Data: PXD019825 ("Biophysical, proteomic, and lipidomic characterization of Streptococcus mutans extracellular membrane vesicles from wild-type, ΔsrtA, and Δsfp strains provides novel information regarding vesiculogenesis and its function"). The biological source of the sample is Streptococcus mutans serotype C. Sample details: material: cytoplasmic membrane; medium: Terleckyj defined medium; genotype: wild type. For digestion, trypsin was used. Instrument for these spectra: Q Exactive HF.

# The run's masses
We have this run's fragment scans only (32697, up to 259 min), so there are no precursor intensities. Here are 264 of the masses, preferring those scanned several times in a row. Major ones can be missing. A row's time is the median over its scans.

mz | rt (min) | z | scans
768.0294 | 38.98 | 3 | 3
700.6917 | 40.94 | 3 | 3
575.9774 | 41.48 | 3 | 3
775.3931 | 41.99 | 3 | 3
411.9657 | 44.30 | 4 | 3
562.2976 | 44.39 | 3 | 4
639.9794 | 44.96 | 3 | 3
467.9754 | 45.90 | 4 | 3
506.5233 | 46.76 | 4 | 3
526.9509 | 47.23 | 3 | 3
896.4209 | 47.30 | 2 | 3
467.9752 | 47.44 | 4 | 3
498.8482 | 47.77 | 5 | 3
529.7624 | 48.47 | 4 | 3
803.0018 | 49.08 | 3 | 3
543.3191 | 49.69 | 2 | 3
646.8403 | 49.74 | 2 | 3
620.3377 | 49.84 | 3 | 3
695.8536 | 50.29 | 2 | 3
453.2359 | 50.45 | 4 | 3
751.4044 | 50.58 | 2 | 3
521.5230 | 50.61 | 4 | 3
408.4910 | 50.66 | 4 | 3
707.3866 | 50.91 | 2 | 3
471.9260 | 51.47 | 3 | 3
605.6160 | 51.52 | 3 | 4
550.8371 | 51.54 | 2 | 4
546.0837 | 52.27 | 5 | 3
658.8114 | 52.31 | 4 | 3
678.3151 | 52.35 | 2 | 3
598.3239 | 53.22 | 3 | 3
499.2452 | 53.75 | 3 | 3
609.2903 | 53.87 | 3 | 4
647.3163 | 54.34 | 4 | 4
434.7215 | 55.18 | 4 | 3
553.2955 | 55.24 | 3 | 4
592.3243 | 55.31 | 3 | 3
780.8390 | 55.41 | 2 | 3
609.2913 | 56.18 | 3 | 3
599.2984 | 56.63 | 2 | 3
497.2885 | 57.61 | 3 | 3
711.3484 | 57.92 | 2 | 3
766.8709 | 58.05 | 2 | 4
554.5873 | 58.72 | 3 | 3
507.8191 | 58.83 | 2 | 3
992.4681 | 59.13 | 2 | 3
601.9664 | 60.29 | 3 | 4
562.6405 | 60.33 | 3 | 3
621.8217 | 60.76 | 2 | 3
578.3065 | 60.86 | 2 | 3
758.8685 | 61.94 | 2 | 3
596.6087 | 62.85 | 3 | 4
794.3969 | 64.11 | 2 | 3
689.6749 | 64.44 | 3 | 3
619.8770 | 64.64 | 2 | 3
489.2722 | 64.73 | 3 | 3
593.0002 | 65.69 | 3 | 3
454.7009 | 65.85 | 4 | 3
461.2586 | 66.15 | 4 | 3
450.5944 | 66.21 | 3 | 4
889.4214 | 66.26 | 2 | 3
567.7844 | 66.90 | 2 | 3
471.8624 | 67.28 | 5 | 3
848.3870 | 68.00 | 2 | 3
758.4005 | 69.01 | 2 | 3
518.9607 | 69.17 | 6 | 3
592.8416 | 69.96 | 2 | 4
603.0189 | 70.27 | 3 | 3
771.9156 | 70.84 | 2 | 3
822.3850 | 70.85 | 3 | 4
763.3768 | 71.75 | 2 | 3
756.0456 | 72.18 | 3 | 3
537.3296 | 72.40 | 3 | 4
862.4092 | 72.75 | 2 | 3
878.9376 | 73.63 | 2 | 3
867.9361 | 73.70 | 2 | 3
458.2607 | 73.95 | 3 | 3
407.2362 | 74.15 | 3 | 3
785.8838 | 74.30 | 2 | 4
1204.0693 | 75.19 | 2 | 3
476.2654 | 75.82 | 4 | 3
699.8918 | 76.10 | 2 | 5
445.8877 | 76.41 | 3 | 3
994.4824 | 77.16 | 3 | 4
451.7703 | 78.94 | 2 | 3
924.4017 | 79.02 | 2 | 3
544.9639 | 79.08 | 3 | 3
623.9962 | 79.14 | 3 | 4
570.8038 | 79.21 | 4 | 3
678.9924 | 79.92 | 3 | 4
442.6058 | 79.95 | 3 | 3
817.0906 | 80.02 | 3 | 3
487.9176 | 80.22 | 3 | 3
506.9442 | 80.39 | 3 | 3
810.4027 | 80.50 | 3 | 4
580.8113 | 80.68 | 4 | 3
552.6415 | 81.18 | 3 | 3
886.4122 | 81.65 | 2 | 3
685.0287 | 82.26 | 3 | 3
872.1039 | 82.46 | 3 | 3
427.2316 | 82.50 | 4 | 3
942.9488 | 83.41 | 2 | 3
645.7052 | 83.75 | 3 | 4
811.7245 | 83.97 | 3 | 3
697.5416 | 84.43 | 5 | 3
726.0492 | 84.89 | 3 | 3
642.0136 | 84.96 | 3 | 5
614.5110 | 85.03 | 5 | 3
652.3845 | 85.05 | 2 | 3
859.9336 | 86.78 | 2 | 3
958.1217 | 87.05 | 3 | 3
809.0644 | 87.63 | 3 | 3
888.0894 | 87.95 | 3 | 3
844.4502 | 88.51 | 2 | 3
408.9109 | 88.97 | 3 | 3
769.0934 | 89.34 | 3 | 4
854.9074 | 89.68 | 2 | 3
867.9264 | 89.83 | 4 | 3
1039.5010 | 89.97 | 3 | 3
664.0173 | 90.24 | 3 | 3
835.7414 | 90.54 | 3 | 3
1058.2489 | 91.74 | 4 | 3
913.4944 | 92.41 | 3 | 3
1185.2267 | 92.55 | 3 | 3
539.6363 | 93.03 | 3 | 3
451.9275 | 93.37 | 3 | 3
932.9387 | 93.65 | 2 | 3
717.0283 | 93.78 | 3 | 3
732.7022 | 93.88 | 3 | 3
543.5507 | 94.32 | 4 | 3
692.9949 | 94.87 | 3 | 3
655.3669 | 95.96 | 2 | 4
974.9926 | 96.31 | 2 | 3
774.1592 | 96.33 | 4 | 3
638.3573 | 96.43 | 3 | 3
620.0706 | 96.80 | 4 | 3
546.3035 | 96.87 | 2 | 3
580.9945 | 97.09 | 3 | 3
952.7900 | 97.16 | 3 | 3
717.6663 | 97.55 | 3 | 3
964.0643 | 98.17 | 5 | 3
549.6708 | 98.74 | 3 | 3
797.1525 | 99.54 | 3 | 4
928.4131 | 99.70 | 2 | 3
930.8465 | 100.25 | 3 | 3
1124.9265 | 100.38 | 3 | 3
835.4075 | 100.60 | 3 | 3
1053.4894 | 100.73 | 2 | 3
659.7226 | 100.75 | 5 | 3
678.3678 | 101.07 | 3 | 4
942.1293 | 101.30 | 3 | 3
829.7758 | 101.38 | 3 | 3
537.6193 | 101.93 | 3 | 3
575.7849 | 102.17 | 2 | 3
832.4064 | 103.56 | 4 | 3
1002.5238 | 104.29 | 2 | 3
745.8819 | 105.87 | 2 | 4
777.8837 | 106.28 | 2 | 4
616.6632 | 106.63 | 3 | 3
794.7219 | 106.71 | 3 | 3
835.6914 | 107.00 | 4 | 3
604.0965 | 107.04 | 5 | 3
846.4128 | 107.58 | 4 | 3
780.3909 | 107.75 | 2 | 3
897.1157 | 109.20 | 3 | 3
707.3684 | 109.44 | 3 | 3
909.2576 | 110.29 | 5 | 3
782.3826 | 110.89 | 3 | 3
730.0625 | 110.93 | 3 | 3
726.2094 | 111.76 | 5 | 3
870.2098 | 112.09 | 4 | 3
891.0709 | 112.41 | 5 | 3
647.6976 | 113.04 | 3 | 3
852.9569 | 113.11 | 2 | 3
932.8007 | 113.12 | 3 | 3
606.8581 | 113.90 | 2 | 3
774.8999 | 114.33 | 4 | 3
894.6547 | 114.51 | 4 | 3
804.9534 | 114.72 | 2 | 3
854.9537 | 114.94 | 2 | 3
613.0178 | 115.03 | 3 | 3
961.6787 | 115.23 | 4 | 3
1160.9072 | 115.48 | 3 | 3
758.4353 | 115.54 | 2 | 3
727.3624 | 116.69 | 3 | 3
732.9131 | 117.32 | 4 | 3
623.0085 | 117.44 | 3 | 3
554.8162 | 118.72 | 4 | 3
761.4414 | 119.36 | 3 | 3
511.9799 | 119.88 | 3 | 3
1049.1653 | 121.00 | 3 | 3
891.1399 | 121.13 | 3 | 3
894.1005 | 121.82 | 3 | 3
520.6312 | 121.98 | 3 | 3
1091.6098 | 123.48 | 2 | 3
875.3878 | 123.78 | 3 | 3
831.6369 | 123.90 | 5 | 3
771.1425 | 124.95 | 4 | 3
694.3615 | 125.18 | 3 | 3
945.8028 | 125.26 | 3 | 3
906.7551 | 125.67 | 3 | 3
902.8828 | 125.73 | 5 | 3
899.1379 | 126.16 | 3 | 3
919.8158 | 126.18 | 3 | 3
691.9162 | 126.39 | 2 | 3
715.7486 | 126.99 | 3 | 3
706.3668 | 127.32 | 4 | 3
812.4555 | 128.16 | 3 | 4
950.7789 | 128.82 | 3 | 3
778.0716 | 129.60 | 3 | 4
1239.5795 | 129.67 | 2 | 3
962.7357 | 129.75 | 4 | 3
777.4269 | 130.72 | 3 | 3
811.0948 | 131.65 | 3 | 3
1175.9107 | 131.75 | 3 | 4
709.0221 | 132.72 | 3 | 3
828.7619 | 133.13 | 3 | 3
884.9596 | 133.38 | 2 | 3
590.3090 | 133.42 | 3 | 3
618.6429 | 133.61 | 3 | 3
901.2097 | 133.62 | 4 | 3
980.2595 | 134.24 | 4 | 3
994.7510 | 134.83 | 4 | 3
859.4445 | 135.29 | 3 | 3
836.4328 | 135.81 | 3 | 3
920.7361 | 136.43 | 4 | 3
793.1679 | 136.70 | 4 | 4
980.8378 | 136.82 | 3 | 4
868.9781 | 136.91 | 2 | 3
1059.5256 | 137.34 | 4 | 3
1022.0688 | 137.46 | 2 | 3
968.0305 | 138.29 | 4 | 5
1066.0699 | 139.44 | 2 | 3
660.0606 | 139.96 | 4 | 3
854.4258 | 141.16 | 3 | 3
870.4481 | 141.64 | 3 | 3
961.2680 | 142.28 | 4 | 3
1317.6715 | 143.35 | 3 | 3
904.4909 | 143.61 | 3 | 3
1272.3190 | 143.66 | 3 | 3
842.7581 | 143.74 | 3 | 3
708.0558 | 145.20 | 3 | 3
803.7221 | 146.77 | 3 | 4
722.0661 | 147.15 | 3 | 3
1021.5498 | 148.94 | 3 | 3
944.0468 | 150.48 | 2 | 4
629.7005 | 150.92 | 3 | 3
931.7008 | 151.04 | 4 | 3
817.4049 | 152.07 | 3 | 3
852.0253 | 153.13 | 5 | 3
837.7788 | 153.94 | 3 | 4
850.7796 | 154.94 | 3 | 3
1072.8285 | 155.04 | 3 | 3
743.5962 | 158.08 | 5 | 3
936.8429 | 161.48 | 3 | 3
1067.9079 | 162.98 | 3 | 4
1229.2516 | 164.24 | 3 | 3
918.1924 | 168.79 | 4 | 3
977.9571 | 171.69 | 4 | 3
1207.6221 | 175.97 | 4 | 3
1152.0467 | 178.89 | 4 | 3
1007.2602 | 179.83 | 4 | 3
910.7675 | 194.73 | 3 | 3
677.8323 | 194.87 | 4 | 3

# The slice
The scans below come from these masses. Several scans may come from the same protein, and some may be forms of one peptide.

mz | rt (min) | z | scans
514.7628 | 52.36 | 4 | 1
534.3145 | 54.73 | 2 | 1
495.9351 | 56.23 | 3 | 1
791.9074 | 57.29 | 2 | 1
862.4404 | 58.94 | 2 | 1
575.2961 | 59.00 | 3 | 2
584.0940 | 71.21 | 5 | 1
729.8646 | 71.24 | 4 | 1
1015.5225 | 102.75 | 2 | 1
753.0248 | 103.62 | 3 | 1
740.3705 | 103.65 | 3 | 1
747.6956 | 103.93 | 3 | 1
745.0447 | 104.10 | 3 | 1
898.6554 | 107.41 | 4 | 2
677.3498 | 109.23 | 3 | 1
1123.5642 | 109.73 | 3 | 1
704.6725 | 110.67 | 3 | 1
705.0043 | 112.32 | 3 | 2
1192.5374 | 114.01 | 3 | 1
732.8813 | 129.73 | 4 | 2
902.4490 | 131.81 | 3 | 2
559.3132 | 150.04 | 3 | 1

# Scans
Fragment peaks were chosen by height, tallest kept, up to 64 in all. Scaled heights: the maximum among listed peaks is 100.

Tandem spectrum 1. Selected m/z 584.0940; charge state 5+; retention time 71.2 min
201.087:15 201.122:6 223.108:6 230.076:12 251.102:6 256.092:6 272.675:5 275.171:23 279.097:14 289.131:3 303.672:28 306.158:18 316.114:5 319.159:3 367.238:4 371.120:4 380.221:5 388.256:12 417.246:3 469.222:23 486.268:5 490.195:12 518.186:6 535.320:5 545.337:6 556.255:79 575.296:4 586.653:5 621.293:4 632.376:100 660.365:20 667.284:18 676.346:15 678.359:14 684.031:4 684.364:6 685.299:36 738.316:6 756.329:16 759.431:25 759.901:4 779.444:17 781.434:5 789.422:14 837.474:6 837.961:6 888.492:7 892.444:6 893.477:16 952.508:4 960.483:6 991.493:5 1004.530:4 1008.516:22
Best candidate: KKDTVSLNLSHISHLTEEQAESYMR, probability 0.90
Protein: histidine kinase (SMU_928, Q8DUJ9)
What each peak is: 289.131 = y2-17, 306.158 = y2, 469.222 = y3, 556.255 = y4, 660.365 = b12-17(2+), 667.284 = y5-18, 678.359 = b18(3+), 685.299 = y5, 738.316 = y6-18, 756.329 = y6, 837.474 = b15(2+), 952.508 = b17(2+), 1008.516 = b18-17(2+)
Probable second peptide in the scan: GTDNFPFLGAK, 2+, precursor 583.80. Ions: 275.171 = y3, 388.256 = y4, 535.320 = y5, 632.376 = y6, 779.444 = y7

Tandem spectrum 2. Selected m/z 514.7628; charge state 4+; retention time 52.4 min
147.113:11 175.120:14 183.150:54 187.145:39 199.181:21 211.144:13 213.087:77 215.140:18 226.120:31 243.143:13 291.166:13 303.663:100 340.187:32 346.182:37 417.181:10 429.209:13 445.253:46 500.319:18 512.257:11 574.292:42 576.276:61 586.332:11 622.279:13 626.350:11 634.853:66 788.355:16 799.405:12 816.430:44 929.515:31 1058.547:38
Best candidate: NKGEFPDPIEINKEVGNR, probability 0.90
Protein: histidine kinase (SMU_928, Q8DUJ9)
What each peak is: 175.120 = y1, 183.150 = internal PI-28, 211.144 = internal PI, 213.087 = internal PD, 226.120 = b2-17, 243.143 = b2, 340.187 = internal PIE, 346.182 = y3, 429.209 = b4, 445.253 = y4, 574.292 = y5, 576.276 = b5, 586.332 = y10(2+), 634.853 = y11(2+), 788.355 = b7, 799.405 = y7-17, 816.430 = y7, 929.515 = y8, 1058.547 = y9

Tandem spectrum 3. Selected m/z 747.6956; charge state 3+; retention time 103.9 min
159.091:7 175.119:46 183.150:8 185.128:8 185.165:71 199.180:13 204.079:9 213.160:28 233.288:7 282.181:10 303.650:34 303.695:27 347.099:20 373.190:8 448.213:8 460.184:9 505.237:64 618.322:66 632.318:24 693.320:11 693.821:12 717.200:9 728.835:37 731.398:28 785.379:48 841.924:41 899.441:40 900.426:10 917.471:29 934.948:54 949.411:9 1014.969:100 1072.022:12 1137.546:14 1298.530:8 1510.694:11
Best candidate: VLC(cam)ADLLAPEGYGEIIGGSER with a sodium ion in place of a proton (+21.982 Da) (unlocalised), probability 0.90
Protein: Asparagine--tRNA ligase (asnS, Q8DTM2)
What each peak is: 175.119 = y1, 185.128 = internal LA, 185.165 = a2, 213.160 = b2, 282.181 = internal LAP, 347.099 = internal C(cam)AD, 373.190 = b3, 448.213 = y4, 460.184 = internal LC(cam)AD, 505.237 = y5, 618.322 = y6, 693.320 = y13(2+), 693.821 = y13(2+) iso1, 728.835 = y14(2+), 731.398 = y7, 785.379 = y15(2+), 841.924 = y16(2+), 899.441 = y17(2+), 900.426 = y9-17, 917.471 = y9, 934.948 = y18(2+), 1014.969 = y19(2+), 1137.546 = y11, 1510.694 = b14

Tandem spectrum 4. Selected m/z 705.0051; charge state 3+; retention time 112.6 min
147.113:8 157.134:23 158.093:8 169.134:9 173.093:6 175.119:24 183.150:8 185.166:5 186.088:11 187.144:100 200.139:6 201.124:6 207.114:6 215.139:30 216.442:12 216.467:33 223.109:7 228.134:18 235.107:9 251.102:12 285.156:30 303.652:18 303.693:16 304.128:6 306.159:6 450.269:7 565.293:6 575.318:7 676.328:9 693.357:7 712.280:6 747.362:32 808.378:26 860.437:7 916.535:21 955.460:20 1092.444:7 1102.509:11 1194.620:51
Best candidate: NAVIYASYEFFDQN(deam)GFVK, probability 0.98
Protein: Asparagine--tRNA ligase (asnS, Q8DTM2)
What each peak is: 147.113 = y1, 158.093 = a2, 186.088 = b2, 285.156 = b3, 450.269 = y4, 565.293 = y5, 676.328 = y6-17, 693.357 = y6, 808.378 = y7, 955.460 = y8, 1102.509 = y9

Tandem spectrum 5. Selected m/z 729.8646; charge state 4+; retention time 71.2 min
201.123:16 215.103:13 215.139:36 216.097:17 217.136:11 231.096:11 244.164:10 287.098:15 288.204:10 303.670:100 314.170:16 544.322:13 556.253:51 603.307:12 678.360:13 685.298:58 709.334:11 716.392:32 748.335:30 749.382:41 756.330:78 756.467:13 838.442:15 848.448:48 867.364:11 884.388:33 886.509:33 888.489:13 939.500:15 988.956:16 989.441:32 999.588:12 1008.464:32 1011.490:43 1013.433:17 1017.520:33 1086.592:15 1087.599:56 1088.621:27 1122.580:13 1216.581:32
The same neutral mass as scan 1, in a different charge state and at about the same time. Shared peaks include that scan's b18(3+), y4, y5 and y6.
Best candidate: KKDTVSLNLSHISHLTEEQAESYMR, probability 0.90
Protein: histidine kinase (SMU_928, Q8DUJ9)
What each peak is: 556.253 = y4, 678.360 = b18(3+), 685.298 = y5, 756.330 = y6, 867.364 = y7-17, 884.388 = y7, 886.509 = b8, 999.588 = b9, 1013.433 = y8

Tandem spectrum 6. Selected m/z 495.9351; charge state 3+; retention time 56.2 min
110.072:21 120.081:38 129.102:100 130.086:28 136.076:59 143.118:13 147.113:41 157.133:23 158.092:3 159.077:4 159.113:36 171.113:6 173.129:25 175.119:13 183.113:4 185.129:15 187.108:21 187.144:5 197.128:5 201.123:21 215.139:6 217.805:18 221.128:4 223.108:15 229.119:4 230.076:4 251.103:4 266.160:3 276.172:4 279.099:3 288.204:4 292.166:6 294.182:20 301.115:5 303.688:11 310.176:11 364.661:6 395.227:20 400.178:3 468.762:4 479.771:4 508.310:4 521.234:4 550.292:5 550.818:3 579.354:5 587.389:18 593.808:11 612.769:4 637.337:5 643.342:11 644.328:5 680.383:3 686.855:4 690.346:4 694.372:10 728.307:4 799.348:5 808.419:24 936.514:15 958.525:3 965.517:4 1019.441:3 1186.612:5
Best candidate: ISVSYKNDAITFK, probability 0.99
Protein: histidine kinase (SMU_928, Q8DUJ9)
What each peak is: 120.081 = immonium F, 129.102 = y1-18, 130.086 = y1-17, 136.076 = immonium Y, 147.113 = y1, 157.133 = internal AI-28, 159.113 = internal SV-28, 173.129 = a2, 183.113 = b2-18, 185.129 = internal AI, 187.108 = internal SV, 187.144 = internal IT-28, 197.128 = internal IT-18, 201.123 = b2, 215.139 = internal IT, 223.108 = internal SY-28, 230.076 = internal ND, 251.103 = internal SY, 276.172 = y2-18, 292.166 = internal YK, 294.182 = y2, 301.115 = internal NDA, 395.227 = y3, 468.762 = y8(2+), 508.310 = y4, 521.234 = internal YKND, 550.292 = b5, 579.354 = y5, 593.808 = y10(2+), 643.342 = y11(2+), 686.855 = y12(2+), 694.372 = y6, 808.419 = y7, 936.514 = y8, 1186.612 = y10

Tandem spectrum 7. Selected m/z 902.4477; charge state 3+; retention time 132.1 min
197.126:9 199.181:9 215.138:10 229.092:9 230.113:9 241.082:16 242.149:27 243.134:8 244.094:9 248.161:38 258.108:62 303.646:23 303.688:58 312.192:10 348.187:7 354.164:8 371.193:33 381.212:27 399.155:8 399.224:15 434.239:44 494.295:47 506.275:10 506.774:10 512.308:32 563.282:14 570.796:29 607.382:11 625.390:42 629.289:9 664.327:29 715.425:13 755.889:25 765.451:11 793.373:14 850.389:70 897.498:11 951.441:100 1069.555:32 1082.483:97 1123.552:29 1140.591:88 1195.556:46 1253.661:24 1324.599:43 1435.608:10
Best candidate: TPLSIISANNELQELMTGETEWTK, probability 0.99
Protein: histidine kinase (SMU_928, Q8DUJ9)
What each peak is: 215.138 = internal EL-28, 229.092 = internal NN, 230.113 = internal QE-28, 242.149 = internal LQ, 243.134 = internal EL, 244.094 = internal NE, 248.161 = y2, 258.108 = internal QE, 312.192 = b3, 371.193 = internal ELQ, 381.212 = b4-18, 399.224 = b4, 434.239 = y3, 494.295 = b5-18, 512.308 = b5, 563.282 = y4, 607.382 = b6-18, 625.390 = b6, 664.327 = y5, 765.451 = b8-18, 793.373 = y6, 850.389 = y7, 897.498 = b9, 951.441 = y8, 1082.483 = y9, 1123.552 = b11-17, 1140.591 = b11, 1195.556 = y10, 1253.661 = b12, 1324.599 = y11

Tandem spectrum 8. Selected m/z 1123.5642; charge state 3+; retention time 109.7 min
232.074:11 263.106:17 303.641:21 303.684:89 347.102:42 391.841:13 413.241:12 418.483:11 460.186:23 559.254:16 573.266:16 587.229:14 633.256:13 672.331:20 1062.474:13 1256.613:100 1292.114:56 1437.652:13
Best candidate: VLC(cam)ADLLAPEGYGEIIGGSERETDYNTLLAK at M+1, probability 0.60
Protein: Asparagine--tRNA ligase (asnS, Q8DTM2), if the peptide is right
What each peak is: 347.102 = internal C(cam)AD, 413.241 = internal ADLL, 460.186 = internal LC(cam)AD, 559.254 = b5, 633.256 = internal PEGYGE, 672.331 = b6, 1256.613 = y23(2+), 1292.114 = y24(2+)

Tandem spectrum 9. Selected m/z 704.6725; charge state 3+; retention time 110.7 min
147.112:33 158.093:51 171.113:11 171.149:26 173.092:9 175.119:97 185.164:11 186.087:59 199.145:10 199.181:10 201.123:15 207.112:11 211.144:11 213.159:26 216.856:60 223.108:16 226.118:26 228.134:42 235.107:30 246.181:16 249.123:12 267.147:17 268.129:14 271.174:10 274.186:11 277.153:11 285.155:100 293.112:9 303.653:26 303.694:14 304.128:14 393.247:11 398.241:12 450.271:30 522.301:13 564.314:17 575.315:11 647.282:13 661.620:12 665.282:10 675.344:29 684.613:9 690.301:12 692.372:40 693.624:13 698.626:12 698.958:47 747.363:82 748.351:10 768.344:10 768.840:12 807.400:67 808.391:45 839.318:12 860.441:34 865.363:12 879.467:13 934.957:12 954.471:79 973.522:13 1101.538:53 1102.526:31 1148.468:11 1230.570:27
Against scan 4, the neutral mass is about 1.00 Da lighter. The peaks in common include that scan's b2, b3, y1 and y4. Moved by the same mass: scan 4's y6 to 692.372, y8 to 954.471.
Best candidate: NAVIYASYEFFDQNGFVK, probability 0.99
Protein: Asparagine--tRNA ligase (asnS, Q8DTM2)
What each peak is: 147.112 = y1, 158.093 = a2, 171.113 = internal AV, 185.164 = internal VI-28, 186.087 = b2, 207.112 = internal YA-28, 213.159 = internal VI, 235.107 = internal YA, 246.181 = y2, 267.147 = b3-18, 268.129 = b3-17, 277.153 = internal IY, 285.155 = b3, 293.112 = internal YE, 393.247 = y3, 398.241 = b4, 450.271 = y4, 564.314 = y5, 675.344 = y6-17, 692.372 = y6, 807.400 = y7, 954.471 = y8, 1101.538 = y9, 1230.570 = y10

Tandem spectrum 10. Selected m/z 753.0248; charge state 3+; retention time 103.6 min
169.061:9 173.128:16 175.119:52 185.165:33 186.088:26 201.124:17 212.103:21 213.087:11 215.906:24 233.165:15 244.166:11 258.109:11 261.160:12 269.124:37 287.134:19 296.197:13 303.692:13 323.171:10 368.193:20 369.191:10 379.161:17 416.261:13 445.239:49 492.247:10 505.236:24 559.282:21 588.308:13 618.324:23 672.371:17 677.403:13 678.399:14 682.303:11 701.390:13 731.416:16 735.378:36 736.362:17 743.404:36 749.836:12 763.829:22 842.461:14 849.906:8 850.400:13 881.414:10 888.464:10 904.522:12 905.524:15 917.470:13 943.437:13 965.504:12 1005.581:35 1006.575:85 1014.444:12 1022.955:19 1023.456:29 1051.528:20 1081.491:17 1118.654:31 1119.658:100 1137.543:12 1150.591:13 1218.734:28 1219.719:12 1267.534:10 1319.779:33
Best candidate: VLC(cam)ADLLAPEGYGEIIGGSER plus a potassium ion in place of a proton (+37.956 Da), site not determined, probability 0.40
Protein: Asparagine--tRNA ligase (asnS, Q8DTM2), if the peptide is right
What each peak is: 175.119 = y1, 185.165 = a2, 287.134 = y2-17, 505.236 = y5, 618.324 = y6, 682.303 = y19(3+), 849.906 = y16(2+), 917.470 = y9, 1014.444 = y19-17(2+), 1022.955 = y19(2+), 1023.456 = y19(2+) iso1, 1137.543 = y11

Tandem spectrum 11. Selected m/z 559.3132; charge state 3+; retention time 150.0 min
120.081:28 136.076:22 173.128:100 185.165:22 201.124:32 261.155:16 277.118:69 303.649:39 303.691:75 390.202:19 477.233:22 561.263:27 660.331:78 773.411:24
Best candidate: SLFELVTLLVDNANK, probability 0.90
Protein: histidine kinase (SMU_928, Q8DUJ9)
What each peak is: 120.081 = immonium F, 173.128 = a2, 201.124 = b2, 261.155 = y2, 277.118 = internal FE, 390.202 = internal LFE, 477.233 = b4, 561.263 = y5, 660.331 = y6, 773.411 = y7

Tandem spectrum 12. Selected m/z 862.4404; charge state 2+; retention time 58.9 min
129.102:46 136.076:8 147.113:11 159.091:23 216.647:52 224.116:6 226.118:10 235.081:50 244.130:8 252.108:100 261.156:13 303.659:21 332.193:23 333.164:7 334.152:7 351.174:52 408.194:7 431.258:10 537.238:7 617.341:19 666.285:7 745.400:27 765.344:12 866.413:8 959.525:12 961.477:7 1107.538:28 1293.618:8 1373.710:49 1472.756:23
Best candidate: NHVGEEVTIGAWVANK, probability 0.99
Protein: Asparagine--tRNA ligase (asnS, Q8DTM2)
What each peak is: 129.102 = y1-18, 147.113 = y1, 159.091 = immonium W, 224.116 = a2, 235.081 = b2-17, 244.130 = y2-17, 252.108 = b2, 261.156 = y2, 332.193 = y3, 333.164 = b3-18, 334.152 = b3-17, 351.174 = b3, 408.194 = b4, 431.258 = y4, 537.238 = b5, 617.341 = y5, 666.285 = b6, 745.400 = y7, 765.344 = b7, 866.413 = b8, 959.525 = y9, 961.477 = b9-18, 1107.538 = b11, 1293.618 = b12, 1373.710 = y13, 1472.756 = y14

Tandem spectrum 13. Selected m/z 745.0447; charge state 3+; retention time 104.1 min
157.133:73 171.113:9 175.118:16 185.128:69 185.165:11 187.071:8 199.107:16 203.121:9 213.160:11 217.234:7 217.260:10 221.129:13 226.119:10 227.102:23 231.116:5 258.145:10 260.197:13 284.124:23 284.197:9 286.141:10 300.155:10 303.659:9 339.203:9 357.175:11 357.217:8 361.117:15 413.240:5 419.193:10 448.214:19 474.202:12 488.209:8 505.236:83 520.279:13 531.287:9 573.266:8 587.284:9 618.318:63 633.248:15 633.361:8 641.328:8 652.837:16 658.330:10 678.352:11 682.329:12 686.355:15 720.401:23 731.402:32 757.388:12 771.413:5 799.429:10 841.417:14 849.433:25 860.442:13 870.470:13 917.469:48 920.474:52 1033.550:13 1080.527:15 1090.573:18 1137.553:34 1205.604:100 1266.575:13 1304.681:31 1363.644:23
Compared with scan 3, this peptide measures about 7.95 Da lighter. Shared peaks include scan 3's b2, y1, y4, y5, y6, y7, y9 and y11.
Best candidate: VLC(pam)ADLLAPEGYGEIIGGSER, probability 0.65
Protein: Asparagine--tRNA ligase (asnS, Q8DTM2), if the peptide is right
What each peak is: 175.118 = y1, 185.165 = a2, 213.160 = b2, 284.124 = internal PEG, 284.197 = internal IIG, 300.155 = internal ADL, 361.117 = internal C(pam)AD, 413.240 = internal ADLL, 448.214 = y4, 474.202 = internal LC(pam)AD, 488.209 = y5-17, 505.236 = y5, 573.266 = b5, 618.318 = y6, 633.248 = internal PEGYGE, 682.329 = y13(2+), 686.355 = b6, 731.402 = y7, 799.429 = b7, 860.442 = y8, 870.470 = b8, 917.469 = y9, 1080.527 = y10, 1137.553 = y11, 1266.575 = y12, 1363.644 = y13

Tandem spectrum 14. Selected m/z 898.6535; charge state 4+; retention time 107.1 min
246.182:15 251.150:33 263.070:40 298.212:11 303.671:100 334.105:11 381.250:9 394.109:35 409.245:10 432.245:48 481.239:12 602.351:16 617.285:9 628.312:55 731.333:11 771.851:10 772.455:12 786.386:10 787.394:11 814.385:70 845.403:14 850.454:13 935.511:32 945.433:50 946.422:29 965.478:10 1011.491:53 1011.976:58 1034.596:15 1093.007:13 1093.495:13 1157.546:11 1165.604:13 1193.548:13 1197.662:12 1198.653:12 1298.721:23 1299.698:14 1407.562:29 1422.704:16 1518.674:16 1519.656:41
Best candidate: HLTEFWMM(ox)DAEYPFMSHEQSLDLQEAYVK, probability 0.95
Protein: Asparagine--tRNA ligase (asnS, Q8DTM2)
What each peak is: 246.182 = y2, 251.150 = b2, 334.105 = internal M(ox)DA, 394.109 = internal MM(ox)D, 409.245 = y3, 481.239 = b4, 628.312 = b5, 786.386 = a6, 814.385 = b6, 850.454 = y7, 945.433 = b7, 965.478 = y8, 1011.491 = y17(2+), 1093.007 = y18(2+), 1157.546 = y19(2+), 1165.604 = y10, 1407.562 = b11, 1422.704 = y12

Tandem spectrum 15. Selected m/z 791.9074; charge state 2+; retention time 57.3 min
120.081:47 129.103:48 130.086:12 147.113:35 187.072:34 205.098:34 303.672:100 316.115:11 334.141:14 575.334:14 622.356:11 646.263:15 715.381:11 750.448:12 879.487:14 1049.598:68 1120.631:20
Best candidate: FGEEAGLEKFNTIK, probability 0.99
Protein: Asparagine--tRNA ligase (asnS, Q8DTM2)
What each peak is: 120.081 = immonium F, 129.103 = y1-18, 130.086 = y1-17, 147.113 = y1, 187.072 = internal GE, 205.098 = b2, 316.115 = internal GEE, 334.141 = b3, 622.356 = y5, 750.448 = y6, 879.487 = y7, 1049.598 = y9, 1120.631 = y10

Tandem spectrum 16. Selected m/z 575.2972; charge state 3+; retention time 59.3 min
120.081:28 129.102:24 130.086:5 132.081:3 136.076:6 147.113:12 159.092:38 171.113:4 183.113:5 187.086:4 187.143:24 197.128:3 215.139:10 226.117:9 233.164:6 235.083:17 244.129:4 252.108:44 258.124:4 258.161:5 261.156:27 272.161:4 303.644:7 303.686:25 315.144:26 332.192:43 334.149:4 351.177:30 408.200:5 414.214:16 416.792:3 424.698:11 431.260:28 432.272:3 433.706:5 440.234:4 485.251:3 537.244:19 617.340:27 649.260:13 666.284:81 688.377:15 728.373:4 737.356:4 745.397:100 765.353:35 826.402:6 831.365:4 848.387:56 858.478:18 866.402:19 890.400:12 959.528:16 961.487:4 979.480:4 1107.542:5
Same neutral mass as scan 12, at another charge and at about the same time. Recurring here: that scan's b11, y1, y2, y3, y4, y5, y7 and y9.
Best candidate: NHVGEEVTIGAWVANK, probability 0.99
Protein: Asparagine--tRNA ligase (asnS, Q8DTM2)
What each peak is: 129.102 = y1-18, 130.086 = y1-17, 147.113 = y1, 159.092 = immonium W, 171.113 = internal IG, 187.143 = internal TI-28, 197.128 = internal TI-18, 215.139 = internal TI, 235.083 = b2-17, 244.129 = y2-17, 252.108 = b2, 258.124 = internal AW, 261.156 = y2, 272.161 = internal TIG, 315.144 = internal GAW, 332.192 = y3, 334.149 = b3-17, 351.177 = b3, 408.200 = b4, 414.214 = internal GAWV, 424.698 = b8-18(2+), 431.260 = y4, 433.706 = b8(2+), 537.244 = b5, 617.340 = y5, 649.260 = b6-17, 666.284 = b6, 688.377 = y6, 728.373 = y7-17, 737.356 = a7, 745.397 = y7, 765.353 = b7, 848.387 = b8-18, 858.478 = y8, 866.402 = b8, 959.528 = y9, 979.480 = b9, 1107.542 = b11

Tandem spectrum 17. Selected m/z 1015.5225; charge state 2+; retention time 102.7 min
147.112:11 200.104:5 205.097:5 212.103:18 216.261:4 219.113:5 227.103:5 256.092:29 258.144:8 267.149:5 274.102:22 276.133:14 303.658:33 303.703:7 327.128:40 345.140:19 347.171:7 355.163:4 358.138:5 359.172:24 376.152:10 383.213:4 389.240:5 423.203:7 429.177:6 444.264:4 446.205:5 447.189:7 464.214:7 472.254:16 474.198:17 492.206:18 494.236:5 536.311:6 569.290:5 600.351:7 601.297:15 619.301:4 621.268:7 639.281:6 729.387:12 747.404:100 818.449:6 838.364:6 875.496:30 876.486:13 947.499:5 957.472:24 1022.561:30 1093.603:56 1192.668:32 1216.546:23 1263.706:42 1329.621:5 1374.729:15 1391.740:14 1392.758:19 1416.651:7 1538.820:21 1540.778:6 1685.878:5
Best candidate: DGTAFFQAVAFKPNFIEK, probability 0.99
Protein: Asparagine--tRNA ligase (asnS, Q8DTM2)
What each peak is: 147.112 = y1, 200.104 = internal QA, 212.103 = internal PN, 219.113 = internal AF, 256.092 = b3-18, 258.144 = y2-18, 274.102 = b3, 276.133 = internal FQ, 327.128 = b4-18, 345.140 = b4, 347.171 = internal FQA, 359.172 = internal PNF, 389.240 = y3, 423.203 = internal FFQ, 464.214 = a5, 472.254 = internal PNFI, 474.198 = b5-18, 492.206 = b5, 494.236 = internal AFFQ, 536.311 = y4, 601.297 = internal PNFIE, 621.268 = b6-18, 639.281 = b6, 729.387 = y6-18, 747.404 = y6, 838.364 = b8, 875.496 = y7, 1022.561 = y8, 1093.603 = y9, 1192.668 = y10, 1263.706 = y11, 1374.729 = y12-17, 1391.740 = y12, 1538.820 = y13, 1685.878 = y14

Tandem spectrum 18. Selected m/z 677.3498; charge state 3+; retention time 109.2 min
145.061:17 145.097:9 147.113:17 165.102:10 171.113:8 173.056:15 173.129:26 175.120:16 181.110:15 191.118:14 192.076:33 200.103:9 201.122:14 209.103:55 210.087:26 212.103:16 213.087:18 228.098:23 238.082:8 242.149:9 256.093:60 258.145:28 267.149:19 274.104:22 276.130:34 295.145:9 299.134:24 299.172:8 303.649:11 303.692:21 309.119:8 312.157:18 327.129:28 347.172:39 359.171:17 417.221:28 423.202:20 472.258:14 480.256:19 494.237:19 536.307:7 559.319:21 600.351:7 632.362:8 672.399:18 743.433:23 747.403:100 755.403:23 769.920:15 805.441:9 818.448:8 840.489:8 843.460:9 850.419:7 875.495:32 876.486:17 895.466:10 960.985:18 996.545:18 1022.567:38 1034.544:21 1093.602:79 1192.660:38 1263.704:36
Same neutral mass as scan 17, in a different charge state, but 6 min later. The peaks in common include scan 17's b3, y1, y4, y6, y7, y8, y9 and y11.
Best candidate: DGTAFFQAVAFKPNFIEK, probability 0.99
Protein: Asparagine--tRNA ligase (asnS, Q8DTM2)
What each peak is: 145.061 = a2, 147.113 = y1, 173.056 = b2, 242.149 = internal AVA, 256.093 = b3-18, 258.145 = y2-18, 274.104 = b3, 299.172 = internal QAV, 327.129 = b4-18, 347.172 = internal FQA, 359.171 = internal PNF, 423.202 = internal FFQ, 472.258 = internal PNFI, 494.237 = internal AFFQ, 536.307 = y4, 632.362 = y11(2+), 747.403 = y6, 769.920 = y13(2+), 843.460 = y14(2+), 875.495 = y7, 1022.567 = y8, 1093.602 = y9, 1263.704 = y11

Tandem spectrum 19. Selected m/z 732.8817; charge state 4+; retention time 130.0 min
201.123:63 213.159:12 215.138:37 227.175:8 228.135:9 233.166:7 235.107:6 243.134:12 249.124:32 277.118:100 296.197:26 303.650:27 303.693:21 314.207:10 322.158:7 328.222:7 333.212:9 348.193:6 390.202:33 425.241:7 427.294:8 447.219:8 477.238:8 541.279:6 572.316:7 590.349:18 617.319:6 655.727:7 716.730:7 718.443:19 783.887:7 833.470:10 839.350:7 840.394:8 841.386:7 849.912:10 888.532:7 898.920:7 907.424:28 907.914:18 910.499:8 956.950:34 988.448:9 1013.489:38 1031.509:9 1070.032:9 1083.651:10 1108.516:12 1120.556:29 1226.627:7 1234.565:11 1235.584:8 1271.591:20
Best candidate: SLFELVTLLVDNANKYC(cam)DDKGTVSVK, probability 0.99
Protein: histidine kinase (SMU_928, Q8DUJ9)
What each peak is: 201.123 = b2, 213.159 = internal LV, 215.138 = internal TL, 227.175 = internal LL, 243.134 = internal EL, 249.124 = internal FE-28, 277.118 = internal FE, 296.197 = internal LVT-18, 314.207 = internal LVT, 328.222 = internal TLL, 333.212 = y3, 348.193 = b3, 390.202 = internal LFE, 477.238 = b4, 572.316 = b5-18, 590.349 = y6, 718.443 = y7, 783.887 = y14-18(2+), 833.470 = y8, 841.386 = y15-17(2+), 849.912 = y15(2+), 898.920 = y16-17(2+), 907.424 = y16(2+), 956.950 = y17(2+), 1013.489 = y18(2+), 1070.032 = y19(2+), 1108.516 = y10, 1120.556 = y20(2+), 1226.627 = y22(2+), 1271.591 = y11

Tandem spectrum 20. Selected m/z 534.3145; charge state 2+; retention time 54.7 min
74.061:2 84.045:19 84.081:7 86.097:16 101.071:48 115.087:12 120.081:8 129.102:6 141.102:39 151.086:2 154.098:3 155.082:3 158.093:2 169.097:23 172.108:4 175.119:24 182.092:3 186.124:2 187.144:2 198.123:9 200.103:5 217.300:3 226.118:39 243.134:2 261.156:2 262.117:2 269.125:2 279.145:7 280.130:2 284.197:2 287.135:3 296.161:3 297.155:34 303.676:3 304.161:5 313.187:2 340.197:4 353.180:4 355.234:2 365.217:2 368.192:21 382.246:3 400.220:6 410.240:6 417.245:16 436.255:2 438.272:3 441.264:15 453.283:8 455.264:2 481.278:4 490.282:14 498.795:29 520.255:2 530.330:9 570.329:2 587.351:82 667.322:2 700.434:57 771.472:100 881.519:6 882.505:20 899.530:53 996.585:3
Best candidate: APQALGILER, probability 0.99
Protein: Asparagine--tRNA ligase (asnS, Q8DTM2)
What each peak is: 84.045 = immonium E-18, 86.097 = immonium L/I, 101.071 = immonium Q, 141.102 = a2, 151.086 = b2-18, 158.093 = y1-17, 169.097 = b2, 172.108 = internal QA-28, 175.119 = y1, 198.123 = internal PQ-28, 200.103 = internal QA, 226.118 = internal PQ, 243.134 = internal LE, 279.145 = b3-18, 280.130 = b3-17, 284.197 = internal LGI, 287.135 = y2-17, 297.155 = b3, 304.161 = y2, 313.187 = internal QAL, 340.197 = a4, 355.234 = internal ALGI, 368.192 = b4, 400.220 = y3-17, 410.240 = internal PQAL, 417.245 = y3, 441.264 = y8-18(2+), 453.283 = a5, 481.278 = b5, 490.282 = y9-17(2+), 498.795 = y9(2+), 530.330 = y4, 570.329 = y5-17, 587.351 = y5, 700.434 = y6, 771.472 = y7, 881.519 = y8-18, 882.505 = y8-17, 899.530 = y8, 996.585 = y9

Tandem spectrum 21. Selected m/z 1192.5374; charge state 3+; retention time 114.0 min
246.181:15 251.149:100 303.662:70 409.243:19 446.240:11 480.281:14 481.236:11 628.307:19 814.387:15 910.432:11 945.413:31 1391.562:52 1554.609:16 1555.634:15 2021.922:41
Compared with scan 14, this peptide measures about 15.99 Da lighter. Recurring here: that scan's b2, b4, b5, b6, b7, y2 and y3. Moved by the same mass: scan 14's b11 to 1391.562.
Best candidate: HLTEFWMMDAEYPFMSHEQSLDLQEAYVK, probability 0.90
Protein: Asparagine--tRNA ligase (asnS, Q8DTM2)
What each peak is: 246.181 = y2, 251.149 = b2, 409.243 = y3, 480.281 = y4, 481.236 = b4, 628.307 = b5, 814.387 = b6, 945.413 = b7, 1391.562 = b11, 1554.609 = b12

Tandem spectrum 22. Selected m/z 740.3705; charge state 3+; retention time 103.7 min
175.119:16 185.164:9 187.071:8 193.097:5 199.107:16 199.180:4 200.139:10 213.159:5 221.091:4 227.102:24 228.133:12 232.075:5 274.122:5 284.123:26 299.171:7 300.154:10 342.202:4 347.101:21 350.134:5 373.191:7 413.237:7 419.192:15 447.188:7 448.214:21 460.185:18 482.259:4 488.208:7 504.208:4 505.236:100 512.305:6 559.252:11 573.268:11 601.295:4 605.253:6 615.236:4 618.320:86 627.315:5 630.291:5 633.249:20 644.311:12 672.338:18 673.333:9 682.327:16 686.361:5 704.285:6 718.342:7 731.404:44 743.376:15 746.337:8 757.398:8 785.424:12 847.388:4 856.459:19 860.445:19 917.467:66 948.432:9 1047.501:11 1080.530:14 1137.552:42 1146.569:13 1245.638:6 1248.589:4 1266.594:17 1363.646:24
Compared with scan 3, the neutral mass is about 21.98 Da lighter. Recurring here: scan 3's b3, y1, y4, y5, y6, y7, y9 and y11. Moved by the same mass, divided by the ion's charge: that scan's y13(2+) to 682.327.
Best candidate: VLC(cam)ADLLAPEGYGEIIGGSER, probability 0.99
Protein: Asparagine--tRNA ligase (asnS, Q8DTM2)
What each peak is: 175.119 = y1, 185.164 = a2, 187.071 = internal AD, 193.097 = internal GY-28, 199.107 = internal PE-28, 213.159 = b2, 221.091 = internal GY, 227.102 = internal PE, 228.133 = internal IGG, 232.075 = internal C(cam)A, 274.122 = internal LC(cam), 284.123 = internal PEG, 300.154 = internal ADL, 342.202 = internal DLL, 347.101 = internal C(cam)AD, 350.134 = internal EGY, 373.191 = b3, 413.237 = internal ADLL, 447.188 = internal PEGY, 448.214 = y4, 460.185 = internal LC(cam)AD, 488.208 = y5-17, 504.208 = internal PEGYG, 505.236 = y5, 559.252 = b5, 601.295 = y6-17, 618.320 = y6, 633.249 = internal PEGYGE, 672.338 = b6, 682.327 = y13(2+), 731.404 = y7, 785.424 = b7, 856.459 = b8, 860.445 = y8, 917.467 = y9, 1080.530 = y10, 1137.552 = y11, 1248.589 = y12-18, 1266.594 = y12, 1363.646 = y13

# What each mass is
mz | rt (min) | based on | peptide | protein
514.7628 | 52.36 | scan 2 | NKGEFPDPIEINKEVGNR | histidine kinase (Q8DUJ9)
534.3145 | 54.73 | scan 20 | APQALGILER | asnS
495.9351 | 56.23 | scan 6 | ISVSYKNDAITFK | histidine kinase (Q8DUJ9)
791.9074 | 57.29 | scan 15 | FGEEAGLEKFNTIK | asnS
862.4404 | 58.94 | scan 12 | NHVGEEVTIGAWVANK | asnS
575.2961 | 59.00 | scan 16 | NHVGEEVTIGAWVANK | asnS
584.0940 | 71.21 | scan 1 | KKDTVSLNLSHISHLTEEQAESYMR | histidine kinase (Q8DUJ9)
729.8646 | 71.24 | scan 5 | KKDTVSLNLSHISHLTEEQAESYMR | histidine kinase (Q8DUJ9)
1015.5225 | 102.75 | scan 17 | DGTAFFQAVAFKPNFIEK | asnS
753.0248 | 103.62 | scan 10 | VLC(cam)ADLLAPEGYGEIIGGSER with a potassium ion in place of a proton (+37.956 Da); the site is not settled (only a guess) | asnS, if the peptide is right
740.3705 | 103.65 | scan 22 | VLC(cam)ADLLAPEGYGEIIGGSER | asnS
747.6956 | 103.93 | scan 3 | VLC(cam)ADLLAPEGYGEIIGGSER with a sodium ion in place of a proton (+21.982 Da); the site is not settled | asnS
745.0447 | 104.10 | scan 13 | VLC(pam)ADLLAPEGYGEIIGGSER (uncertain) | asnS, if the peptide is right
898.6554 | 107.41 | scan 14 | HLTEFWMM(ox)DAEYPFMSHEQSLDLQEAYVK | asnS
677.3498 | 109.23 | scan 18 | DGTAFFQAVAFKPNFIEK | asnS
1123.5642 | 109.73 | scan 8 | VLC(cam)ADLLAPEGYGEIIGGSERETDYNTLLAK at M+1 (uncertain) | asnS, if the peptide is right
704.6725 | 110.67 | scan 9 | NAVIYASYEFFDQNGFVK | asnS
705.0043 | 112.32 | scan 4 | NAVIYASYEFFDQN(deam)GFVK | asnS
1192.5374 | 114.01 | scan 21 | HLTEFWMMDAEYPFMSHEQSLDLQEAYVK | asnS
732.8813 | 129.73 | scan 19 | SLFELVTLLVDNANKYC(cam)DDKGTVSVK | histidine kinase (Q8DUJ9)
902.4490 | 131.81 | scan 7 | TPLSIISANNELQELMTGETEWTK | histidine kinase (Q8DUJ9)
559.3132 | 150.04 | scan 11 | SLFELVTLLVDNANK | histidine kinase (Q8DUJ9)

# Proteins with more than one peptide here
- Scans 1, 2, 5, 6, 7, 11 and 19: 6 peptides of histidine kinase (SMU_928, Q8DUJ9). These scans cover residues 52-69, 89-113, 211-234, 307-332 and 397-409 of its 412 residues.
- Scans 3, 4, 9, 12, 14, 15, 16, 17, 18, 20, 21 and 22: 7 peptides of Asparagine--tRNA ligase (asnS, Q8DTM2). These scans cover residues 13-28, 41-72, 145-162, 226-254, 264-273 and 358-378 of its 448 residues. Scans 8, 10 and 13 may belong here too.